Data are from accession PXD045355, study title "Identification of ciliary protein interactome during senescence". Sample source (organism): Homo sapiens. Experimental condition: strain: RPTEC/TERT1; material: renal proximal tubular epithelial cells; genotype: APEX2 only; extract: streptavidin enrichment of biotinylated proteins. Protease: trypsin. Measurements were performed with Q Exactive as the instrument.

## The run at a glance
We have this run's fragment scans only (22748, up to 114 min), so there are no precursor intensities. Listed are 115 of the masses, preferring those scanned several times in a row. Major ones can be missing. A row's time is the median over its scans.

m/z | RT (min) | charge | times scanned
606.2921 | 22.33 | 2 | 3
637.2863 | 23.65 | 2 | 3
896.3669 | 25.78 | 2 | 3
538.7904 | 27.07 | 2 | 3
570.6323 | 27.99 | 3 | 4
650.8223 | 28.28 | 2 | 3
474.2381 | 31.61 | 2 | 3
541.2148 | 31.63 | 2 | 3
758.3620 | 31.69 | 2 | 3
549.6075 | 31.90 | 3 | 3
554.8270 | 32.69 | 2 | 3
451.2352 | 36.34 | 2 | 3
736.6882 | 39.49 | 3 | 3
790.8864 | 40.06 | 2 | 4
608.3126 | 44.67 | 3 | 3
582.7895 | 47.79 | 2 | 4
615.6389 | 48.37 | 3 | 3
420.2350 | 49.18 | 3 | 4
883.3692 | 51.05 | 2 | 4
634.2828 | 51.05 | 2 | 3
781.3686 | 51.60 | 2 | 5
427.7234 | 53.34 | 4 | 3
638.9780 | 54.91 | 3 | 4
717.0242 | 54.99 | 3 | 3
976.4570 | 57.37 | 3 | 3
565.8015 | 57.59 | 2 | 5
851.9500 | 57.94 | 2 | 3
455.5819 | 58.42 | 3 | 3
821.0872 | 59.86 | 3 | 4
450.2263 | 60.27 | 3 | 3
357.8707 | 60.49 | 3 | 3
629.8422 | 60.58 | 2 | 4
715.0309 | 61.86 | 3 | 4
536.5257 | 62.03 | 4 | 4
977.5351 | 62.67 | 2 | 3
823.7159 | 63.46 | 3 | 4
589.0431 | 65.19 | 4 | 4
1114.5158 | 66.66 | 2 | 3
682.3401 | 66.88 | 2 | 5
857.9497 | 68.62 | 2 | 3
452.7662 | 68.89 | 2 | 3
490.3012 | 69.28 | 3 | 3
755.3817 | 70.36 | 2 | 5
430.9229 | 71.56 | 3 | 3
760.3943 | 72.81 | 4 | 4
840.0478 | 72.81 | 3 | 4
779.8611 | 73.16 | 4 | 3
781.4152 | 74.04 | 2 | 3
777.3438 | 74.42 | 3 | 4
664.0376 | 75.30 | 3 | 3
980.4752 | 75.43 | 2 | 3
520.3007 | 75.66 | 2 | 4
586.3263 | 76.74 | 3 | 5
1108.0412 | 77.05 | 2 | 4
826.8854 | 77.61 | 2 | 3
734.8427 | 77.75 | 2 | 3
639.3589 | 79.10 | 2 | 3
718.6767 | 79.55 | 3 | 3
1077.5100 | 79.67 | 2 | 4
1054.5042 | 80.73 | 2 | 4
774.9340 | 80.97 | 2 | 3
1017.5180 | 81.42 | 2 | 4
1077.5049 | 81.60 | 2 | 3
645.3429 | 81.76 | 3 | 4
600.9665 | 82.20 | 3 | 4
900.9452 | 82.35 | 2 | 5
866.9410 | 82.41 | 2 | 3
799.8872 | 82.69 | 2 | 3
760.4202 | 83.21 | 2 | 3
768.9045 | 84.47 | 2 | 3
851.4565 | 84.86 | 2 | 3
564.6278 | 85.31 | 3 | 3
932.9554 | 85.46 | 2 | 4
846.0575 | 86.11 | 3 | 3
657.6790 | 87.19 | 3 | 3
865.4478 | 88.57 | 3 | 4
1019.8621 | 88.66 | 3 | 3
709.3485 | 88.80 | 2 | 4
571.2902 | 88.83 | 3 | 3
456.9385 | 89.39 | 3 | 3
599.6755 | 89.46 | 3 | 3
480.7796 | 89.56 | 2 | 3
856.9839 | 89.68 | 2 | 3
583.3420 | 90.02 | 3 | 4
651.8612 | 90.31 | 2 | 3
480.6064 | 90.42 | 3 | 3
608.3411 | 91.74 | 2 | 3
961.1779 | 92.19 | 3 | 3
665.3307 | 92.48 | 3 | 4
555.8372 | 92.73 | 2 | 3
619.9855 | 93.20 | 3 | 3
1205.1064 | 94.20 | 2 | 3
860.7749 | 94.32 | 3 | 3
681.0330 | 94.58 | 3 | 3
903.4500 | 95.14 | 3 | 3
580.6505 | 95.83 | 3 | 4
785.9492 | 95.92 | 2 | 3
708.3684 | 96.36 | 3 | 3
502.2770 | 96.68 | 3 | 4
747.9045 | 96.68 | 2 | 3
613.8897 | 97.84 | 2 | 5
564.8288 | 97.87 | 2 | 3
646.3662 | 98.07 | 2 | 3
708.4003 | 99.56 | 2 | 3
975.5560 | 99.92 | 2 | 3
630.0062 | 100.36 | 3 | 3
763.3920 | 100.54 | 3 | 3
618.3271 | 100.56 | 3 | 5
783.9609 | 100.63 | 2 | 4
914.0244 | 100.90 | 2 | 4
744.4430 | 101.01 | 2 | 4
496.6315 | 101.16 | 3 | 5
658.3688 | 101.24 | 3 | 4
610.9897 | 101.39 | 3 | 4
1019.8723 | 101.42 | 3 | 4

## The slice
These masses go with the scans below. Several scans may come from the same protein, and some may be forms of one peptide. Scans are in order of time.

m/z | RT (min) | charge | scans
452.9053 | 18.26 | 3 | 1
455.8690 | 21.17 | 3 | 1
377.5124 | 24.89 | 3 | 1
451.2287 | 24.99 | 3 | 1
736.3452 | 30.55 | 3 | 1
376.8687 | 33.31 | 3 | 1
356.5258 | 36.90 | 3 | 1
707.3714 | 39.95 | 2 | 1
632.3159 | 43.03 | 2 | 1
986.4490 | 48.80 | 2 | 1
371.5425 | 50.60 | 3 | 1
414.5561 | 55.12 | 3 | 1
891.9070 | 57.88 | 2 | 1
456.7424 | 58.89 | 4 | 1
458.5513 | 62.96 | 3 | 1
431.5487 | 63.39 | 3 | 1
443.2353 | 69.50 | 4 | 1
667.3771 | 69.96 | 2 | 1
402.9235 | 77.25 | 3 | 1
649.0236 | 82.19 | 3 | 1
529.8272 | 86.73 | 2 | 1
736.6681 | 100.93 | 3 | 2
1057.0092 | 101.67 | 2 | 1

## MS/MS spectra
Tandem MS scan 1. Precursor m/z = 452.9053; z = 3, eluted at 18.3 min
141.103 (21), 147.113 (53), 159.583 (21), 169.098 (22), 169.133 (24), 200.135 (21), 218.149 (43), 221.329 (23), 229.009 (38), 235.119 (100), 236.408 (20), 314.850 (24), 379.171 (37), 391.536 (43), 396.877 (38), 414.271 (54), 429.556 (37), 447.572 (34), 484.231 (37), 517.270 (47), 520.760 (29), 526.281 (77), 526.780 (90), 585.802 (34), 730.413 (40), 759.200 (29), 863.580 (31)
Rank 1: APHPSHTSQPVAK
Confidence in the match: confident, 99%
Lower-ranked matches: n/a
Annotation:
ion	m/z
a2	141.103
y1	147.113
b2	169.098
y2	218.149
y11+++	396.877
y4	414.271
y10-H2O++	517.270
y10++	526.281
y10++ 13C	526.780
y11-H2O++	585.802
y7	730.413

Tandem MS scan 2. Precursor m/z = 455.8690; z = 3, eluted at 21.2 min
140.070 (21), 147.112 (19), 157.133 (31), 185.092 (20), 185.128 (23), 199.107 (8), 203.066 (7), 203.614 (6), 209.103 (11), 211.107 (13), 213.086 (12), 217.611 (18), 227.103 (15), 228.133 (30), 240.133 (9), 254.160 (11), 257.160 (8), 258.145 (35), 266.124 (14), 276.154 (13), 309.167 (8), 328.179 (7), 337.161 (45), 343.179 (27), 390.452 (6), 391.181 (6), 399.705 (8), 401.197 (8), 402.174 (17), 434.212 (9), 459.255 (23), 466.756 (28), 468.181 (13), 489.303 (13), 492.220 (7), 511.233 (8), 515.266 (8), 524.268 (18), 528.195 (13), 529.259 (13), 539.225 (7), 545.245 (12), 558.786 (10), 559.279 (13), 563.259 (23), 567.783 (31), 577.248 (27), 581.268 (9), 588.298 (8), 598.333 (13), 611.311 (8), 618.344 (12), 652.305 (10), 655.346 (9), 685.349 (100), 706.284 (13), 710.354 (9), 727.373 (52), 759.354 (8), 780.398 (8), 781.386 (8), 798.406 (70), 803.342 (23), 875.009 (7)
Rank 1: AHGAPEPEGEDEK
Confidence in the match: confident, 99%
Lower-ranked matches: n/a
Annotation:
ion	m/z
y1	147.112
b2	209.103
b5++	217.611
y2-H2O	258.145
b3	266.124
y2	276.154
a4	309.167
b4	337.161
y3	391.181
y7++	402.174
b5	434.212
PEGED internal	528.195
b6-H2O	545.245
b6	563.259
y5	577.248
y6	706.284
y7	803.342

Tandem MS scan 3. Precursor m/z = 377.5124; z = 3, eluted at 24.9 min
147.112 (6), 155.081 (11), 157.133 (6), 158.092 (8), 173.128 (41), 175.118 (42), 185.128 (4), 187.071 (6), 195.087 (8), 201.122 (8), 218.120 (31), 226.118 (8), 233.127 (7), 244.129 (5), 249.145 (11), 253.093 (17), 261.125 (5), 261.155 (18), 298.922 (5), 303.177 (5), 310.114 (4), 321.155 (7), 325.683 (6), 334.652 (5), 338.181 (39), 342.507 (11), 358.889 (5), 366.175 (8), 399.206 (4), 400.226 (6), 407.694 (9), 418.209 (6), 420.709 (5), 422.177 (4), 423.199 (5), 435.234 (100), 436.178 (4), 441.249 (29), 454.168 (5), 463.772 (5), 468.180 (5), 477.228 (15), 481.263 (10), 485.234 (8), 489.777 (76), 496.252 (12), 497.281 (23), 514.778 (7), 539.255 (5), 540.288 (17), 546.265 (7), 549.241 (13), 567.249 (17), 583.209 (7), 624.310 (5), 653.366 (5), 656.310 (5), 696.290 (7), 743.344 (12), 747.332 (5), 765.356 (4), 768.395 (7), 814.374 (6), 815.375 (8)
Rank 1: LDHGSGEPYR
Confidence in the match: confident, 99%
Lower-ranked matches: n/a
Annotation:
ion	m/z
y1-NH3	158.092
y1	175.118
a2	201.122
y3++	218.120
DHG internal	310.114
y2-NH3	321.155
y2	338.181
b3	366.175
y3-NH3	418.209
b4	423.199
y3	435.234
a6	539.255
y4-H2O	546.265
b6-H2O	549.241
b6	567.249
b7	696.290
y7-H2O	747.332
y7	765.356

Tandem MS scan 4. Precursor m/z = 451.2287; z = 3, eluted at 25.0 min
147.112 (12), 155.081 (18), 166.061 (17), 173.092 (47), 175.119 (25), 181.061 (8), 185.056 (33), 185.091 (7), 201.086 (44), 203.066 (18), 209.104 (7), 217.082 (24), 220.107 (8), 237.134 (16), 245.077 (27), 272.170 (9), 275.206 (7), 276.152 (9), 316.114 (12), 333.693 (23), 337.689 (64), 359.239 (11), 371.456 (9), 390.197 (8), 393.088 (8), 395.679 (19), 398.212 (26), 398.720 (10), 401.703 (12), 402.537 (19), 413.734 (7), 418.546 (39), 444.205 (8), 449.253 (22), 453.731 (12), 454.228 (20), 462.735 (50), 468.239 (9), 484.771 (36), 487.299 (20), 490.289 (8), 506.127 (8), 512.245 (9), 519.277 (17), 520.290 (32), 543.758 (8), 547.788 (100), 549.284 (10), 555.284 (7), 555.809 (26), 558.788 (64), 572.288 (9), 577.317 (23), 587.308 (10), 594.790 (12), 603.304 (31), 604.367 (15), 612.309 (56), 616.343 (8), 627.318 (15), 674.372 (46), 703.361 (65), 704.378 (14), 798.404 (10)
Rank 1: GAEGIEEHTRPR
Confidence in the match: confident, 99%
Lower-ranked matches: n/a
Annotation:
ion	m/z
y1	175.119
y2	272.170
y5++	333.693
y6++	398.212
y7-H2O++	453.731
y7++	462.735
y8++	519.277
y9++	547.788
y10-H2O++	603.304
y10++	612.309

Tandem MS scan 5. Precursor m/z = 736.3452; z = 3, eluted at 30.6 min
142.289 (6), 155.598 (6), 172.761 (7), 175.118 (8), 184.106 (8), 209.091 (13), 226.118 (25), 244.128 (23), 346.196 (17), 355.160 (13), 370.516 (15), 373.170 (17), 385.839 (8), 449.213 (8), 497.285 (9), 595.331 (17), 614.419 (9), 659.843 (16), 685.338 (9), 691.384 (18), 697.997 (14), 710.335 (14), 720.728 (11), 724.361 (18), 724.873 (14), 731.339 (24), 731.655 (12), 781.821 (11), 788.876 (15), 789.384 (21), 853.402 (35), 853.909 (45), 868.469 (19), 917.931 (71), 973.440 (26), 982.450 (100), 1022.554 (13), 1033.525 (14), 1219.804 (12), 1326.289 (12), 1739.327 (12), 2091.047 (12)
Rank 1: DKEEEEEERPGTSPPPAPGR
Confidence in the match: confident, 99%
Lower-ranked matches: n/a
Annotation:
ion	m/z
y1	175.118
b2-H2O	226.118
b2	244.128
y7++	346.196
b3-H2O	355.160
b3	373.170
y5	497.285
y12++	595.331
y13++	659.843
y7	691.384
y19+++	697.997
y14++	724.361
y15++	788.876
y15++ 13C	789.384
y16++	853.402
y16++ 13C	853.909
y17++	917.931
y18-H2O++	973.440
y18++	982.450
y11	1033.525

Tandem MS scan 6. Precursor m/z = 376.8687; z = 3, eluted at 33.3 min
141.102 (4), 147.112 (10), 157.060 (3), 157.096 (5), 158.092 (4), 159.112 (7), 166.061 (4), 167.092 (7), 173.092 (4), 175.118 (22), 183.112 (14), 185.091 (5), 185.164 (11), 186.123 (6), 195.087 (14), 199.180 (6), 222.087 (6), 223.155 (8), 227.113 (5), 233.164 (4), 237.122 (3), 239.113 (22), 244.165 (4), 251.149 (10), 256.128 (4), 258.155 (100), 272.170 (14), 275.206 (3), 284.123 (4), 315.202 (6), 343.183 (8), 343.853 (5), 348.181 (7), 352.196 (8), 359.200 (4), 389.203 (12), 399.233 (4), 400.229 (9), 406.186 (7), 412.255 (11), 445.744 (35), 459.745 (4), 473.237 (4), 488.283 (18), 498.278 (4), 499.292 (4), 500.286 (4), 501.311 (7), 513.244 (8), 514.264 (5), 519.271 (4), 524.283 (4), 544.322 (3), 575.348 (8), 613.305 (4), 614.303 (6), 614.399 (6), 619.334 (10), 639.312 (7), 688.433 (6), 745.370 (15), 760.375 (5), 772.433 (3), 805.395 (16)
Rank 1: THLFDSRPR
Confidence in the match: confident, 99%
Lower-ranked matches: n/a
Annotation:
ion	m/z
y1-NH3	158.092
y1	175.118
HL-CO internal	223.155
b2	239.113
HL internal	251.149
y4++	258.155
y2	272.170
y8+++	343.183
b3	352.196
y6++	389.203
y7++	445.744
y4-NH3	498.278
HLFD internal	513.244
y5-NH3	613.305
y6-NH3	760.375

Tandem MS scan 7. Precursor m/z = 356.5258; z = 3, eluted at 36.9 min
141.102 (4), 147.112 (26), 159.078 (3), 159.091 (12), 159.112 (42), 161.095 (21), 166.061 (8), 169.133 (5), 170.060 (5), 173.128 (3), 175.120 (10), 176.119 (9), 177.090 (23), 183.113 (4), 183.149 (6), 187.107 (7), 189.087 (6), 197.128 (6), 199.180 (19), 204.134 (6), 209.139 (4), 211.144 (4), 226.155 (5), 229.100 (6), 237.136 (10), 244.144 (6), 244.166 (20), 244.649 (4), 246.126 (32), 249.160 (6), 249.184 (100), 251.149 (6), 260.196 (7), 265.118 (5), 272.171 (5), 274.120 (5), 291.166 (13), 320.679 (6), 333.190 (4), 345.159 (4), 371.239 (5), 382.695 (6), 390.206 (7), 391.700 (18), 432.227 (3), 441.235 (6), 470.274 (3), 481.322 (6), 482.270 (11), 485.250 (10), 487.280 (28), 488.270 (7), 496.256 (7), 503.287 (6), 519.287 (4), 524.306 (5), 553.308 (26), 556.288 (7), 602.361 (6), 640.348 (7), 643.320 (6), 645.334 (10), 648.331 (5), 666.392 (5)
Rank 1: SVVHSAPGWK
Confidence in the match: confident, 99%
Lower-ranked matches: n/a
Annotation:
ion	m/z
y1	147.112
imm(W)	159.091
a2	159.112
b2	187.107
y2	333.190
y7-H2O++	382.695
y7++	391.700
y8-H2O++	432.227
y8++	441.235
y6	645.334

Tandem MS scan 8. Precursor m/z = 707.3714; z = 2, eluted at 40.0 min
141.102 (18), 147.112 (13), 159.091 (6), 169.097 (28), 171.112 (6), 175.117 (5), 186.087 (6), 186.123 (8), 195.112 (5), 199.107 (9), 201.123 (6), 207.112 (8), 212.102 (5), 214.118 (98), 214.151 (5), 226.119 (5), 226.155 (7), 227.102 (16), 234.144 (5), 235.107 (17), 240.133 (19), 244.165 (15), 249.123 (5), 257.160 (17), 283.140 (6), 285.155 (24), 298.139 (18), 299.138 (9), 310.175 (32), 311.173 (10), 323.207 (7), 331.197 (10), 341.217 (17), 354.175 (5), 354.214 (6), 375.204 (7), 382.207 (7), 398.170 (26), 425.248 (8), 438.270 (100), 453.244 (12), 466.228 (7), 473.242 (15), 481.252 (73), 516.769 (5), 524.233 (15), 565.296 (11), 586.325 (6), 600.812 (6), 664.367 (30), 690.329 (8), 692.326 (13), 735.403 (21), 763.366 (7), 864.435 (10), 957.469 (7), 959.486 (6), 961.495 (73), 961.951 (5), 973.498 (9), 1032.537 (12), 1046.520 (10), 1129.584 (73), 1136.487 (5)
Rank 1: GGVAPAPEAPEPPPK
Confidence in the match: confident, 99%
Lower-ranked matches: n/a
Annotation:
ion	m/z
AP-CO internal	141.102
y1	147.112
AP internal	169.097
VA internal	171.112
a3	186.123
PP internal	195.112
PE-CO internal	199.107
b3	214.118
y2-H2O	226.155
PE internal	227.102
APA internal	240.133
y2	244.165
a4	257.160
b4	285.155
APE internal	298.139
y3-H2O	323.207
y3	341.217
a5	354.214
b5	382.207
a6	425.248
y4	438.270
b6	453.244
PAPEA internal	466.228
y9++	481.252
y10++	516.769
PEAPE internal	524.233
y11++	565.296
y12++	600.812
y6	664.367
y7	735.403
y9	961.495
y10	1032.537
y11	1129.584

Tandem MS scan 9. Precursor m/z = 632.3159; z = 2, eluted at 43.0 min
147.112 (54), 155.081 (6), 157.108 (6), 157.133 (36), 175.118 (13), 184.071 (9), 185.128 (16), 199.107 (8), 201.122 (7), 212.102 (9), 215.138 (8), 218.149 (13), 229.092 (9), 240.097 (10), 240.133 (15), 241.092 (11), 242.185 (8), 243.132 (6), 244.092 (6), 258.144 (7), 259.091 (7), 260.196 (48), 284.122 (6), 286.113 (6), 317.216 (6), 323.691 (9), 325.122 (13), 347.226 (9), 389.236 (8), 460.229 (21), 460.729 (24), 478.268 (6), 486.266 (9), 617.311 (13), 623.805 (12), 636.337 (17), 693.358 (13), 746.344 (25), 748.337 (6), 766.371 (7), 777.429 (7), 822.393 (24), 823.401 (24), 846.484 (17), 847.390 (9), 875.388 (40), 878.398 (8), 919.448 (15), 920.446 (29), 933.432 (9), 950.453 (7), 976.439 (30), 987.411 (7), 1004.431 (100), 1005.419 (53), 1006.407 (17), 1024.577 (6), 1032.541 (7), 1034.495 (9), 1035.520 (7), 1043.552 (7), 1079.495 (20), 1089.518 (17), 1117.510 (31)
Rank 1: AIEQESQMSLK
Confidence in the match: confident, 98%
Lower-ranked matches: n/a
Annotation:
ion	m/z
y1	147.112
a2	157.133
b2	185.128
y2-H2O	242.185
y2	260.196
y3	347.226
y4	478.268
parent-NH3++	623.805
y6	693.358
y7	822.393
y7 13C	823.401
y8-NH3	933.432
y8	950.453
a9	976.439
b9-NH3	987.411
b9	1004.431
y9	1079.495
a10	1089.518
b10	1117.510
Probably co-isolated: RISEMEEELK (2+), giving y3 389.236, b4 486.266, b6 746.344, b7 875.388

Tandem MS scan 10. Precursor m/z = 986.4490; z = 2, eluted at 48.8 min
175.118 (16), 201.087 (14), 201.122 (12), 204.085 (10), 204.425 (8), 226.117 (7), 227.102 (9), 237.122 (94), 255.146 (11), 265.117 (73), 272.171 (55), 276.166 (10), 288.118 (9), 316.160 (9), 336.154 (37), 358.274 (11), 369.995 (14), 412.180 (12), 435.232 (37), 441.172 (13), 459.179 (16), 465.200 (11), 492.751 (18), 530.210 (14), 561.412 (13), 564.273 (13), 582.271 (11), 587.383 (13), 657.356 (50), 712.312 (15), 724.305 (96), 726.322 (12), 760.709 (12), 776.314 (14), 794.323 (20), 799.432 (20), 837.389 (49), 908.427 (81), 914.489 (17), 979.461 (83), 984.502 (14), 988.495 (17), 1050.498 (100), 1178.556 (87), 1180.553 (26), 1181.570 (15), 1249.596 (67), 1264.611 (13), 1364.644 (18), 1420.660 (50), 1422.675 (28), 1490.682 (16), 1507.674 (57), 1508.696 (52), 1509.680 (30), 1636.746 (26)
Rank 1: TYAESGNAQAAAIC[+57.0215]EYPR
Confidence in the match: confident, 99%
Lower-ranked matches: n/a
Annotation:
ion	m/z
y1	175.118
AE internal	201.087
a2	237.122
y2-NH3	255.146
b2	265.117
y2	272.171
AES internal	288.118
b3	336.154
y3	435.232
b4	465.200
y4	564.273
y5	724.305
b8-H2O	776.314
b8	794.323
y6	837.389
y7	908.427
y8	979.461
y9	1050.498
y10	1178.556
y11	1249.596
y13	1420.660
y14	1507.674
y15	1636.746

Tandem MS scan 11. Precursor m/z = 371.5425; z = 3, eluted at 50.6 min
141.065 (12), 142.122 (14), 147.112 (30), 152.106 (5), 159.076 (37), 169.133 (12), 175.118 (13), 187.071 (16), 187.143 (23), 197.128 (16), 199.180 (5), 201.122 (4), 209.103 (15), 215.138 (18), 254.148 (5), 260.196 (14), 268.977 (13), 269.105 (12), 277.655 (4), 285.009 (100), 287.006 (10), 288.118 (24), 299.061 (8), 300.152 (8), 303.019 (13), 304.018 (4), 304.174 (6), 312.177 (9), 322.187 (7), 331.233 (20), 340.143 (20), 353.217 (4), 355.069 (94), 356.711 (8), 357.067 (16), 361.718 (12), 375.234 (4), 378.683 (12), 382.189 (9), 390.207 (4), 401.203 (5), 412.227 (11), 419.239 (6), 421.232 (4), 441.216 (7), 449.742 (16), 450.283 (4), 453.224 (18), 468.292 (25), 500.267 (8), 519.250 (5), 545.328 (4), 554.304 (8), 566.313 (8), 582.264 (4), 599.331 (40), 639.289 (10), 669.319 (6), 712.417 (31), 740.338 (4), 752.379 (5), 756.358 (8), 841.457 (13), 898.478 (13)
Rank 1: ITGEIMHALK
Confidence in the match: confident, 99%
Lower-ranked matches: n/a
Annotation:
ion	m/z
y1	147.112
a2	187.143
b2-H2O	197.128
b2	215.138
b3-H2O	254.148
y2	260.196
TGE internal	288.118
GEI internal	300.152
HAL internal	322.187
y3	331.233
MHA internal	340.143
y6++	356.711
IMH internal	382.189
b4	401.203
y7-H2O++	412.227
y7++	421.232
y8++	449.742
y4-H2O	450.283
IMHA internal	453.224
y4	468.292
y9++	500.267
y5	599.331
y6	712.417
y7	841.457
y8	898.478

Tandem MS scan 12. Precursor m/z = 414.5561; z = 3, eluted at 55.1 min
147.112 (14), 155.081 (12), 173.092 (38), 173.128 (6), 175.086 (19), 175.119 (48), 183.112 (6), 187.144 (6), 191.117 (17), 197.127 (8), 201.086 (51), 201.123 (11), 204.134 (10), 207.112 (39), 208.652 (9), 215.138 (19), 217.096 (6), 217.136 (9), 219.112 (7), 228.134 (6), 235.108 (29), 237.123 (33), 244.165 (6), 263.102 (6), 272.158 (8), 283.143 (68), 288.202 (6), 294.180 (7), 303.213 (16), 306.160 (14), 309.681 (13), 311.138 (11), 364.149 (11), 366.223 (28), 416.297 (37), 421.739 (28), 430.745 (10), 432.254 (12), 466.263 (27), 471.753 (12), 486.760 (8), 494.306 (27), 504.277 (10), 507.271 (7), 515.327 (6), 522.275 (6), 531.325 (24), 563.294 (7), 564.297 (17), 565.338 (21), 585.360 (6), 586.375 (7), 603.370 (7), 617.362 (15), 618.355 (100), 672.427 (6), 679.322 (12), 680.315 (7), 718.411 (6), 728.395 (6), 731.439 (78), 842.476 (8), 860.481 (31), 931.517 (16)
Rank 1: FYAELSDLKR
Confidence in the match: confident, 99%
Lower-ranked matches: n/a
Annotation:
ion	m/z
AE-CO internal	173.092
LS-CO internal	173.128
y1	175.119
LS-H2O internal	183.112
AE internal	201.086
LS internal	201.123
YA-CO internal	207.112
y3++	208.652
YA internal	235.108
a2	283.143
y2	303.213
y5++	309.681
b2	311.138
YAE internal	364.149
y6++	366.223
y3	416.297
y7-H2O++	421.739
y7++	430.745
y8++	466.263
y4	531.325
y5	618.355
y6	731.439
y7-H2O	842.476
y7	860.481
y8	931.517

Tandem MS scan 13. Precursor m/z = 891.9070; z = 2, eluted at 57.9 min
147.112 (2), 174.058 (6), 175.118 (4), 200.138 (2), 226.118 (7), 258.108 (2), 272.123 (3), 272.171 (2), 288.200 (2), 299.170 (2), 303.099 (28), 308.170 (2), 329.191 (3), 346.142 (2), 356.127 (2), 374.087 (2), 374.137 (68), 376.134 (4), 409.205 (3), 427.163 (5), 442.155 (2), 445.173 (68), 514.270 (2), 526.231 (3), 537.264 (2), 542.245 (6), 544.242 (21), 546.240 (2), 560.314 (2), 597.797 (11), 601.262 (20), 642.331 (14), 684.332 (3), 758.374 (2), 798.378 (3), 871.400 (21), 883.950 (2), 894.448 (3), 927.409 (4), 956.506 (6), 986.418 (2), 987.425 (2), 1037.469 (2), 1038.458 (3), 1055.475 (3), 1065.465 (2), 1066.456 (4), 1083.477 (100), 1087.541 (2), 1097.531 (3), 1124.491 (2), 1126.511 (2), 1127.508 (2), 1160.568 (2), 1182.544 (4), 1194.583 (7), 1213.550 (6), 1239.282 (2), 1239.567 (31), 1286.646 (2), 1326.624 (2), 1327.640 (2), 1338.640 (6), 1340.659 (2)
Rank 1: [+42.0106]-MEAAVGVPDGGDQGGAGPR
Confidence in the match: confident, 99%
Lower-ranked matches: n/a
Annotation:
ion	m/z
b1	174.058
y1	175.118
AGP internal	226.118
EAA internal	272.123
y2	272.171
AAVG internal	299.170
b2	303.099
y3	329.191
a3	346.142
b3-H2O	356.127
b3	374.137
b4-H2O	427.163
PDGGD internal	442.155
b4	445.173
y6	514.270
b5-H2O	526.231
y12++	542.245
b5	544.242
b6	601.262
y7	642.331
y10	871.400
y11	986.418
y12-H2O	1065.465
y12-NH3	1066.456
y12	1083.477
y13	1182.544
y14	1239.567
y15	1338.640

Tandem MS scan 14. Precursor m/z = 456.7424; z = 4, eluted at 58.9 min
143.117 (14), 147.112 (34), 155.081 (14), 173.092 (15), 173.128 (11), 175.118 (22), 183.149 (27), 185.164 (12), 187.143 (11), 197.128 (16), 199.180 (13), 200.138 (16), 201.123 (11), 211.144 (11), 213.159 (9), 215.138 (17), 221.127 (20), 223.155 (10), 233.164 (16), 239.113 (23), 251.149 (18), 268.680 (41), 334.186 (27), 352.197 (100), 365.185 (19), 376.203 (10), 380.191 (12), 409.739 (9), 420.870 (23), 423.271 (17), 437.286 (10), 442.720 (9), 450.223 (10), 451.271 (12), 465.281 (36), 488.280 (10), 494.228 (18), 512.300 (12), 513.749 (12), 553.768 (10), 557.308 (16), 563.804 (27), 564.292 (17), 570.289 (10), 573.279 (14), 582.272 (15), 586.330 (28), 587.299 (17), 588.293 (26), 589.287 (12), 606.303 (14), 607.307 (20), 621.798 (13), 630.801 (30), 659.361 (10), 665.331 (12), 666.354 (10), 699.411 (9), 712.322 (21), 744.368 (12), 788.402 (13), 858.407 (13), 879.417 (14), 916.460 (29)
Rank 1: ITHLVPGTFNHLESMK
Confidence in the match: confident, 99%
Lower-ranked matches: n/a
Annotation:
ion	m/z
y1	147.112
a2	187.143
b2-H2O	197.128
b2	215.138
b3-H2O	334.186
b3	352.197
y3	365.185
HLE internal	380.191
y11+++	420.870
a4	437.286
b4	465.281
y4	494.228
y9++	553.768
y10-H2O++	573.279
y10++	582.272
y5	607.307
y11-H2O++	621.798
y11++	630.801
y6	744.368
y7	858.407

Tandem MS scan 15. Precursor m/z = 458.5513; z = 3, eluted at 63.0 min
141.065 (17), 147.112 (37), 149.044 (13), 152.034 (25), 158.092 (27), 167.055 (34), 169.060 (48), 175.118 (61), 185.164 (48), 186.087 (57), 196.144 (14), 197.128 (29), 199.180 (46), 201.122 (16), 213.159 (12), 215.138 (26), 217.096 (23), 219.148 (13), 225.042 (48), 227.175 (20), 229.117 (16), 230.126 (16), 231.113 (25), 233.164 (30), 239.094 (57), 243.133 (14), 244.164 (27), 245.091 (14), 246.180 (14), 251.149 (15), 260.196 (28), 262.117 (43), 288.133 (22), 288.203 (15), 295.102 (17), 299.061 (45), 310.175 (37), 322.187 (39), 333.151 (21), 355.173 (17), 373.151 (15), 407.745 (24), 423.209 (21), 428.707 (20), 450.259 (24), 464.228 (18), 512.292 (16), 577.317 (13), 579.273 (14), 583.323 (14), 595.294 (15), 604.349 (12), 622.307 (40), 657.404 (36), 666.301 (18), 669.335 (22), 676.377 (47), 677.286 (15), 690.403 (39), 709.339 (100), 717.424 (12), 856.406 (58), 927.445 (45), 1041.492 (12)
Rank 1: GQFNAFSYHFR
Confidence in the match: confident, 99%
Lower-ranked matches: n/a
Annotation:
ion	m/z
a2	158.092
b2-NH3	169.060
y1	175.118
b2	186.087
y3++	230.126
y2	322.187
b3	333.151
y5++	355.173
y6++	428.707
y7++	464.228
y4	622.307
y5	709.339
y6	856.406
y7	927.445
y8	1041.492

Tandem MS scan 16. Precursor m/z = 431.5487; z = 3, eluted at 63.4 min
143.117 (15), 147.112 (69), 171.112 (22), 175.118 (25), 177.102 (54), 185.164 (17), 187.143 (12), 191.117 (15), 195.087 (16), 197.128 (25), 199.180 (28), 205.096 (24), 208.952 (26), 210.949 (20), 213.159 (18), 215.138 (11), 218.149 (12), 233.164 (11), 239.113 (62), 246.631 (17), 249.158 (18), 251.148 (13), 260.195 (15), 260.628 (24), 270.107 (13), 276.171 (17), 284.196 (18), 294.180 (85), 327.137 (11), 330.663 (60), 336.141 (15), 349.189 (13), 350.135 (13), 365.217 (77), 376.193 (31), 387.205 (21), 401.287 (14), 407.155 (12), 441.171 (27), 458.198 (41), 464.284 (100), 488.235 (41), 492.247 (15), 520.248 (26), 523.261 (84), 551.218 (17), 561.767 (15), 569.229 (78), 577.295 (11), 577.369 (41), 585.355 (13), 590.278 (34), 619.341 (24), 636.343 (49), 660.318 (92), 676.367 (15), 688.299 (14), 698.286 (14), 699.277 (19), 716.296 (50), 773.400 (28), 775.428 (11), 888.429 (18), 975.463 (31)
Rank 1: LGFSDIHFNSR
Confidence in the match: fairly confident, 90%
Lower-ranked matches: n/a
Annotation:
ion	m/z
a2	143.117
b2	171.112
y1	175.118
y5++	330.663
FSD internal	350.135
y3	376.193
y6++	387.205
GFSD internal	407.155
y8++	488.235
y4	523.261
y9++	561.767
y10++	590.278
y5	660.318
y6	773.400
y7	888.429
y8	975.463

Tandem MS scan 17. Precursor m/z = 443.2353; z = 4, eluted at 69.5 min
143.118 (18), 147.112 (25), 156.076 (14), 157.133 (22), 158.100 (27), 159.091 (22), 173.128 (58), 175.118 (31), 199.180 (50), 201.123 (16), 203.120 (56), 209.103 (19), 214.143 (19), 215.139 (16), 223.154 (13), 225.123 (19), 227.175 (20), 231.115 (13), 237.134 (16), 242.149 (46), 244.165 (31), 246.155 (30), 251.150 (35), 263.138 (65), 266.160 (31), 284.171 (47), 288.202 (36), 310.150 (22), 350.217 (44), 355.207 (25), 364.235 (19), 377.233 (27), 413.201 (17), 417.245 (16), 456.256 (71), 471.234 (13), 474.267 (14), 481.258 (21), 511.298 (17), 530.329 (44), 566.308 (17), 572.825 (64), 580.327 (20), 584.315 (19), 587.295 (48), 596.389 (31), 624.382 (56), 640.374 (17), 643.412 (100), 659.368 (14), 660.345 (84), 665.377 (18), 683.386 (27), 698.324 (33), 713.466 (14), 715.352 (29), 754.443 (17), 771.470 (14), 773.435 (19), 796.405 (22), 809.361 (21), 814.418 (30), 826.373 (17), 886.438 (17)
Rank 1: MVIHVFSLQQMTAHK
Confidence in the match: confident, 99%
Lower-ranked matches: n/a
Annotation:
ion	m/z
y1	147.112
a2	203.120
b2	231.115
y2-H2O	266.160
y2	284.171
TAH internal	310.150
VIH internal	350.217
y3	355.207
y7-H2O++	413.201
y4	456.256
HVFS internal	471.234
b4	481.258
b5	580.327
y5	587.295
y6-NH3	698.324
y6	715.352
b7	814.418

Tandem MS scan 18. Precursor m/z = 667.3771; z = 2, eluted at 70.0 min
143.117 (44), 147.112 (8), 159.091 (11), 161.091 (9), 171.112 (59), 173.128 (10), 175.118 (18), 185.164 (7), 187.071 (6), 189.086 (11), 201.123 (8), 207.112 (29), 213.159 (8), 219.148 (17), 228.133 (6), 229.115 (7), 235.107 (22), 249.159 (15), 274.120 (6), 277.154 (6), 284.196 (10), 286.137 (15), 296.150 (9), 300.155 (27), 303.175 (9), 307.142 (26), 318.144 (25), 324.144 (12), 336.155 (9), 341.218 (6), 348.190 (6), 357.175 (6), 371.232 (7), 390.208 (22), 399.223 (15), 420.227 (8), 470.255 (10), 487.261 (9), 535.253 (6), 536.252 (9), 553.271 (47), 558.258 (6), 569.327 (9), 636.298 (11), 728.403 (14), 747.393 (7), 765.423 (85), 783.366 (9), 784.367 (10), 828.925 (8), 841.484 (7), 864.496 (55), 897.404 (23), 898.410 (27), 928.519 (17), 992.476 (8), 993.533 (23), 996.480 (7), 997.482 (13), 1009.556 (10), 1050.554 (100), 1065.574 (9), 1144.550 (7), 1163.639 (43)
Rank 1: AVLGEVVLYSGAR
Confidence in the match: fairly confident, 90%
Lower-ranked matches: n/a
Annotation:
ion	m/z
a2	143.117
b2	171.112
y1	175.118
VL-CO internal	185.164
GE internal	187.071
EV-CO internal	201.123
VL internal	213.159
EV internal	229.115
LY-CO internal	249.159
LY internal	277.154
b3	284.196
GEV internal	286.137
LGE internal	300.155
y3	303.175
b4	341.218
y4	390.208
VLGE internal	399.223
b5	470.255
y5	553.271
b6	569.327
y7	765.423
y8	864.496
y9	993.533
y10	1050.554
y11	1163.639
Probably co-isolated: TSFVNFTDIC[+57.0215]K (2+), giving y1 147.112, b2 189.086, y2 307.142, b3 336.155, y3 420.227, y4 535.253, y5 636.298, y6 783.366, y7 897.404, y8 996.480

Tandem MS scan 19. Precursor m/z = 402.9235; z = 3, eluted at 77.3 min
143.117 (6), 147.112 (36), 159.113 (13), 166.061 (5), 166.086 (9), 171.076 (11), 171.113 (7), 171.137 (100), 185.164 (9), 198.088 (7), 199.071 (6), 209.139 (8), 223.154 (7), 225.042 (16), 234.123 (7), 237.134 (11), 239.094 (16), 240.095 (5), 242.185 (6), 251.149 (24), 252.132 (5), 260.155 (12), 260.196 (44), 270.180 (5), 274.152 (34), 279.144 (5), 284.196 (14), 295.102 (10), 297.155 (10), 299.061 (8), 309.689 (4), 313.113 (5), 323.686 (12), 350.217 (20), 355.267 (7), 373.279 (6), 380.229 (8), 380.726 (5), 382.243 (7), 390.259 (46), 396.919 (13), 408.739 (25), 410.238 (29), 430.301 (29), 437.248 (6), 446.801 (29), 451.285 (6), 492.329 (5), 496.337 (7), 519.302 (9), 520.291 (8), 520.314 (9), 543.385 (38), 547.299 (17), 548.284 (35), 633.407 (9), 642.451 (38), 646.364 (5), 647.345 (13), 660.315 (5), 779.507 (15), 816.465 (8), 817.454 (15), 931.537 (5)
Rank 1: QSVLHVLGILK
Confidence in the match: confident, 99%
Lower-ranked matches: n/a
Annotation:
ion	m/z
LG-CO internal	143.117
y1	147.112
LG internal	171.113
b2-H2O	198.088
b2-NH3	199.071
HV-CO internal	209.139
LH-CO internal	223.154
HV internal	237.134
y2-H2O	242.185
LH internal	251.149
y2	260.196
VLG internal	270.180
b5-H2O++	274.152
LGI internal	284.196
b3-H2O	297.155
b6-H2O++	323.686
VLH internal	350.217
y3-H2O	355.267
y3	373.279
b7-H2O++	380.229
y7++	390.259
parent-H2O+++	396.919
b8-H2O++	408.739
b4-H2O	410.238
y4	430.301
SVLH internal	437.248
y8++	446.801
y9++	496.337
y5	543.385
b5-H2O	547.299
b5-NH3	548.284
y6	642.451
b6-H2O	646.364
b6-NH3	647.345
y7	779.507
b8-H2O	816.465
b8-NH3	817.454

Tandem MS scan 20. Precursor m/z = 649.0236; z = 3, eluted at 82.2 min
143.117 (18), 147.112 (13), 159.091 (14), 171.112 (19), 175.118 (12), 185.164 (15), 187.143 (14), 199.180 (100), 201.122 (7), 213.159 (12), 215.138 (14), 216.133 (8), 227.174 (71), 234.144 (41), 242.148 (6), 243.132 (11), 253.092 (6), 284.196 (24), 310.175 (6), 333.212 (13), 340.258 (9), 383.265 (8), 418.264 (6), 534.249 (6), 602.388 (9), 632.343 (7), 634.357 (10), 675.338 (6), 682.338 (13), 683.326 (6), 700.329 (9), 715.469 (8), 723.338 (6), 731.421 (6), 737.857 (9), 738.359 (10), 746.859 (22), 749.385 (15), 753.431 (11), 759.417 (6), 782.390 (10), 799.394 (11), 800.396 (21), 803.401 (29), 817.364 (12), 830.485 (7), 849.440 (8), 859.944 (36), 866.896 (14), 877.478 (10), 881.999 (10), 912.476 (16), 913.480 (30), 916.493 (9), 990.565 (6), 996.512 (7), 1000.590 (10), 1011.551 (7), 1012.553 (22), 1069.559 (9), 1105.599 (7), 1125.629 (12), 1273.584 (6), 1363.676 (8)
Rank 1: LLLLEEEDLKDMGIVSK
Confidence in the match: confident, 99%
Lower-ranked matches: n/a
Annotation:
ion	m/z
y1	147.112
IV-CO internal	185.164
a2	199.180
IV internal	213.159
y4-NH3++	215.138
y2-H2O	216.133
b2	227.174
y2	234.144
LE internal	243.132
y3	333.212
b3	340.258
y6	634.357
y12++	682.338
y13-H2O++	737.857
y13-H2O++ 13C	738.359
y13++	746.859
y7	749.385
y14++	803.401
y15++	859.944
y8	877.478
y16++	916.493
y9	990.565
y10	1105.599
y12	1363.676
Probably co-isolated: AVIVLVENFYK (2+), giving b2 171.112, b3 284.196, y2 310.175, b4 383.265, y5 700.329, y6 799.394, y7 912.476, y8 1011.551

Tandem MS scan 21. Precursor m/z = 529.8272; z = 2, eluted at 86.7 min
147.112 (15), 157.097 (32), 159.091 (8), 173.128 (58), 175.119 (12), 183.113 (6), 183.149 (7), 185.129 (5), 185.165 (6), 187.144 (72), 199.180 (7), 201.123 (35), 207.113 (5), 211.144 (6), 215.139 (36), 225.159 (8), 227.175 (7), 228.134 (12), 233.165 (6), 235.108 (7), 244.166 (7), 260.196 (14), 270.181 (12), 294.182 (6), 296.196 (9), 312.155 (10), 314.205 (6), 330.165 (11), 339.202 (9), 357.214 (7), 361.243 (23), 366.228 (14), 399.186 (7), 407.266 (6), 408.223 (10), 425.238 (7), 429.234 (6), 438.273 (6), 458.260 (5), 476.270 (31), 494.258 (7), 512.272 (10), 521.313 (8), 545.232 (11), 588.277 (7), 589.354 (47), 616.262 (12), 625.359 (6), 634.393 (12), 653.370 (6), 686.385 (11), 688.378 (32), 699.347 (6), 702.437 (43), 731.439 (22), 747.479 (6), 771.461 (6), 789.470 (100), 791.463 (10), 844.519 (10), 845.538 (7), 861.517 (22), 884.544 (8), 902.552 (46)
Rank 1: GVLSLIDTLK
Confidence in the match: confident, 99%
Lower-ranked matches: n/a
Annotation:
ion	m/z
y1	147.112
b2	157.097
LS-CO internal	173.128
LS-H2O internal	183.113
TL-CO internal	187.144
LI-CO internal	199.180
LS internal	201.123
TL internal	215.139
LI internal	227.175
y2	260.196
b3	270.181
LSL-H2O internal	296.196
IDT-H2O internal	312.155
LSL internal	314.205
IDT internal	330.165
b4-H2O	339.202
b4	357.214
y3	361.243
SLID internal	429.234
y4-H2O	458.260
y4	476.270
parent-NH3++	521.313
y5	589.354
y6	702.437
y7-H2O	771.461
y7	789.470
y8-H2O	884.544
y8	902.552

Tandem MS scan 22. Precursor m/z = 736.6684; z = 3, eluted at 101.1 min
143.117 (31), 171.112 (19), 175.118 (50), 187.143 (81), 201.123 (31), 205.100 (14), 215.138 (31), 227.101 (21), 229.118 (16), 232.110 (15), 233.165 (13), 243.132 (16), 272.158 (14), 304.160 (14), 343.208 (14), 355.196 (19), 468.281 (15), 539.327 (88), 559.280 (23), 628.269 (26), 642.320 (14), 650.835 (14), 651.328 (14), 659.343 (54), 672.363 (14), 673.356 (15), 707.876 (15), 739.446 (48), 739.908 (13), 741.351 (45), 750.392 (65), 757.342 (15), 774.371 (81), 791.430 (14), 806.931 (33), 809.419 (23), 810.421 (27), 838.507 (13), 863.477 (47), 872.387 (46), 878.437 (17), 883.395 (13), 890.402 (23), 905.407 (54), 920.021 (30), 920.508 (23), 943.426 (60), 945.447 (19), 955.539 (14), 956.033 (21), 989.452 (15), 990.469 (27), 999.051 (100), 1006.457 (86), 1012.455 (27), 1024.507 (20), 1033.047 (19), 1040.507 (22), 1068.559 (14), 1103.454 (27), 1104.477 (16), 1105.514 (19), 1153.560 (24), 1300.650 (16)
Rank 1: DIFHDLMAC[+57.0215]VTMDNLQER
Confidence in the match: confident, 99%
Lower-ranked matches: n/a
Annotation:
ion	m/z
y1	175.118
a2	201.123
b2	229.118
y2	304.160
b5	628.269
y5-NH3	642.320
y5	659.343
b6	741.351
y6-NH3	757.342
y6	774.371
b7	872.387
y7	905.407
b8	943.426
y8	1006.457
b9	1103.454
y9	1105.514

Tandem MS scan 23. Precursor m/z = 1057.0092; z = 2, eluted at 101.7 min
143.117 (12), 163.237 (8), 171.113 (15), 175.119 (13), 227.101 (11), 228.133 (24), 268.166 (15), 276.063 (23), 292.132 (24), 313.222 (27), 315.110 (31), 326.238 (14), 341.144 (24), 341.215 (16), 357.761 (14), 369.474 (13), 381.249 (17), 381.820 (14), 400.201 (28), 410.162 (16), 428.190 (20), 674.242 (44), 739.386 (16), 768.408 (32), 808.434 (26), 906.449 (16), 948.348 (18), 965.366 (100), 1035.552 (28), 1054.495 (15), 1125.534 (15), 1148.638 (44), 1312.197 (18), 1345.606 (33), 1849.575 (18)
Rank 1: GLGLPGC[+57.0215]IPGLLPENSMDC[+57.0215]I
Confidence in the match: fairly confident, 90%
Lower-ranked matches: n/a
Annotation:
ion	m/z
a2	143.117
b2	171.113
PE internal	227.101
b3	228.133
GLP internal	268.166
DC[+57.0215] internal	276.063
y2	292.132
a4	313.222
PGC[+57.0215] internal	315.110
PEN internal	341.144
b4	341.215
LGLP internal	381.249
PENSMD internal	674.242
b8	768.408
y8-NH3	948.348
y8	965.366
b11	1035.552
b12	1148.638
y12	1345.606

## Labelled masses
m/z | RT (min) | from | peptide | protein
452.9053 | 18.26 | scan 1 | APHPSHTSQPVAK | AGRN
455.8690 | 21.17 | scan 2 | AHGAPEPEGEDEK | NFKBIB
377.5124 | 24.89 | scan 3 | LDHGSGEPYR | TSC22D2
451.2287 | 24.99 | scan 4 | GAEGIEEHTRPR | SETX
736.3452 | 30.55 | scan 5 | DKEEEEEERPGTSPPPAPGR | CRYBG3
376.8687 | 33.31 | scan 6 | THLFDSRPR | PXDN
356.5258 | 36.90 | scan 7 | SVVHSAPGWK | TBC1D12
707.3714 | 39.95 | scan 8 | GGVAPAPEAPEPPPK | DLGAP4
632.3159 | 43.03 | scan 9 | AIEQESQMSLK | PMS1
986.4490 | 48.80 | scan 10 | TYAESGNAQAAAIC[+57.0215]EYPR | PXDN
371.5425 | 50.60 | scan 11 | ITGEIMHALK | PDLIM7
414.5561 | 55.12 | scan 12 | FYAELSDLKR | EHBP1
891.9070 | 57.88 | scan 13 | [+42.0106]-MEAAVGVPDGGDQGGAGPR | OTUD4
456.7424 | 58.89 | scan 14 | ITHLVPGTFNHLESMK | PXDN
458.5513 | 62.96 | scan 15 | GQFNAFSYHFR | PXDN
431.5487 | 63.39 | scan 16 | LGFSDIHFNSR | TBC1D12
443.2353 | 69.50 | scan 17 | MVIHVFSLQQMTAHK | TBK1
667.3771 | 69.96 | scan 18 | AVLGEVVLYSGAR | -
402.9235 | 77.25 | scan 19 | QSVLHVLGILK | ZNFX1
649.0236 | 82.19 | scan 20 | LLLLEEEDLKDMGIVSK | MAP3K20
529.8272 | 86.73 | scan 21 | GVLSLIDTLK | APBB2
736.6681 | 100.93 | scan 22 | DIFHDLMAC[+57.0215]VTMDNLQER | SRGAP2
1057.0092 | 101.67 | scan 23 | GLGLPGC[+57.0215]IPGLLPENSMDC[+57.0215]I | ASF1B

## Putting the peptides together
- Scans 6, 10, 14 and 15: 4 peptides of Peroxidasin homolog (PXDN, Q92626). These scans cover residues 170-185, 209-226, 644-652 and 1323-1333 of its 1479 residues.
- Scans 7 and 16: 2 peptides of TBC1 domain family member 12 (TBC1D12, O60347). These scans cover residues 264-274 and 336-345 of its 775 residues.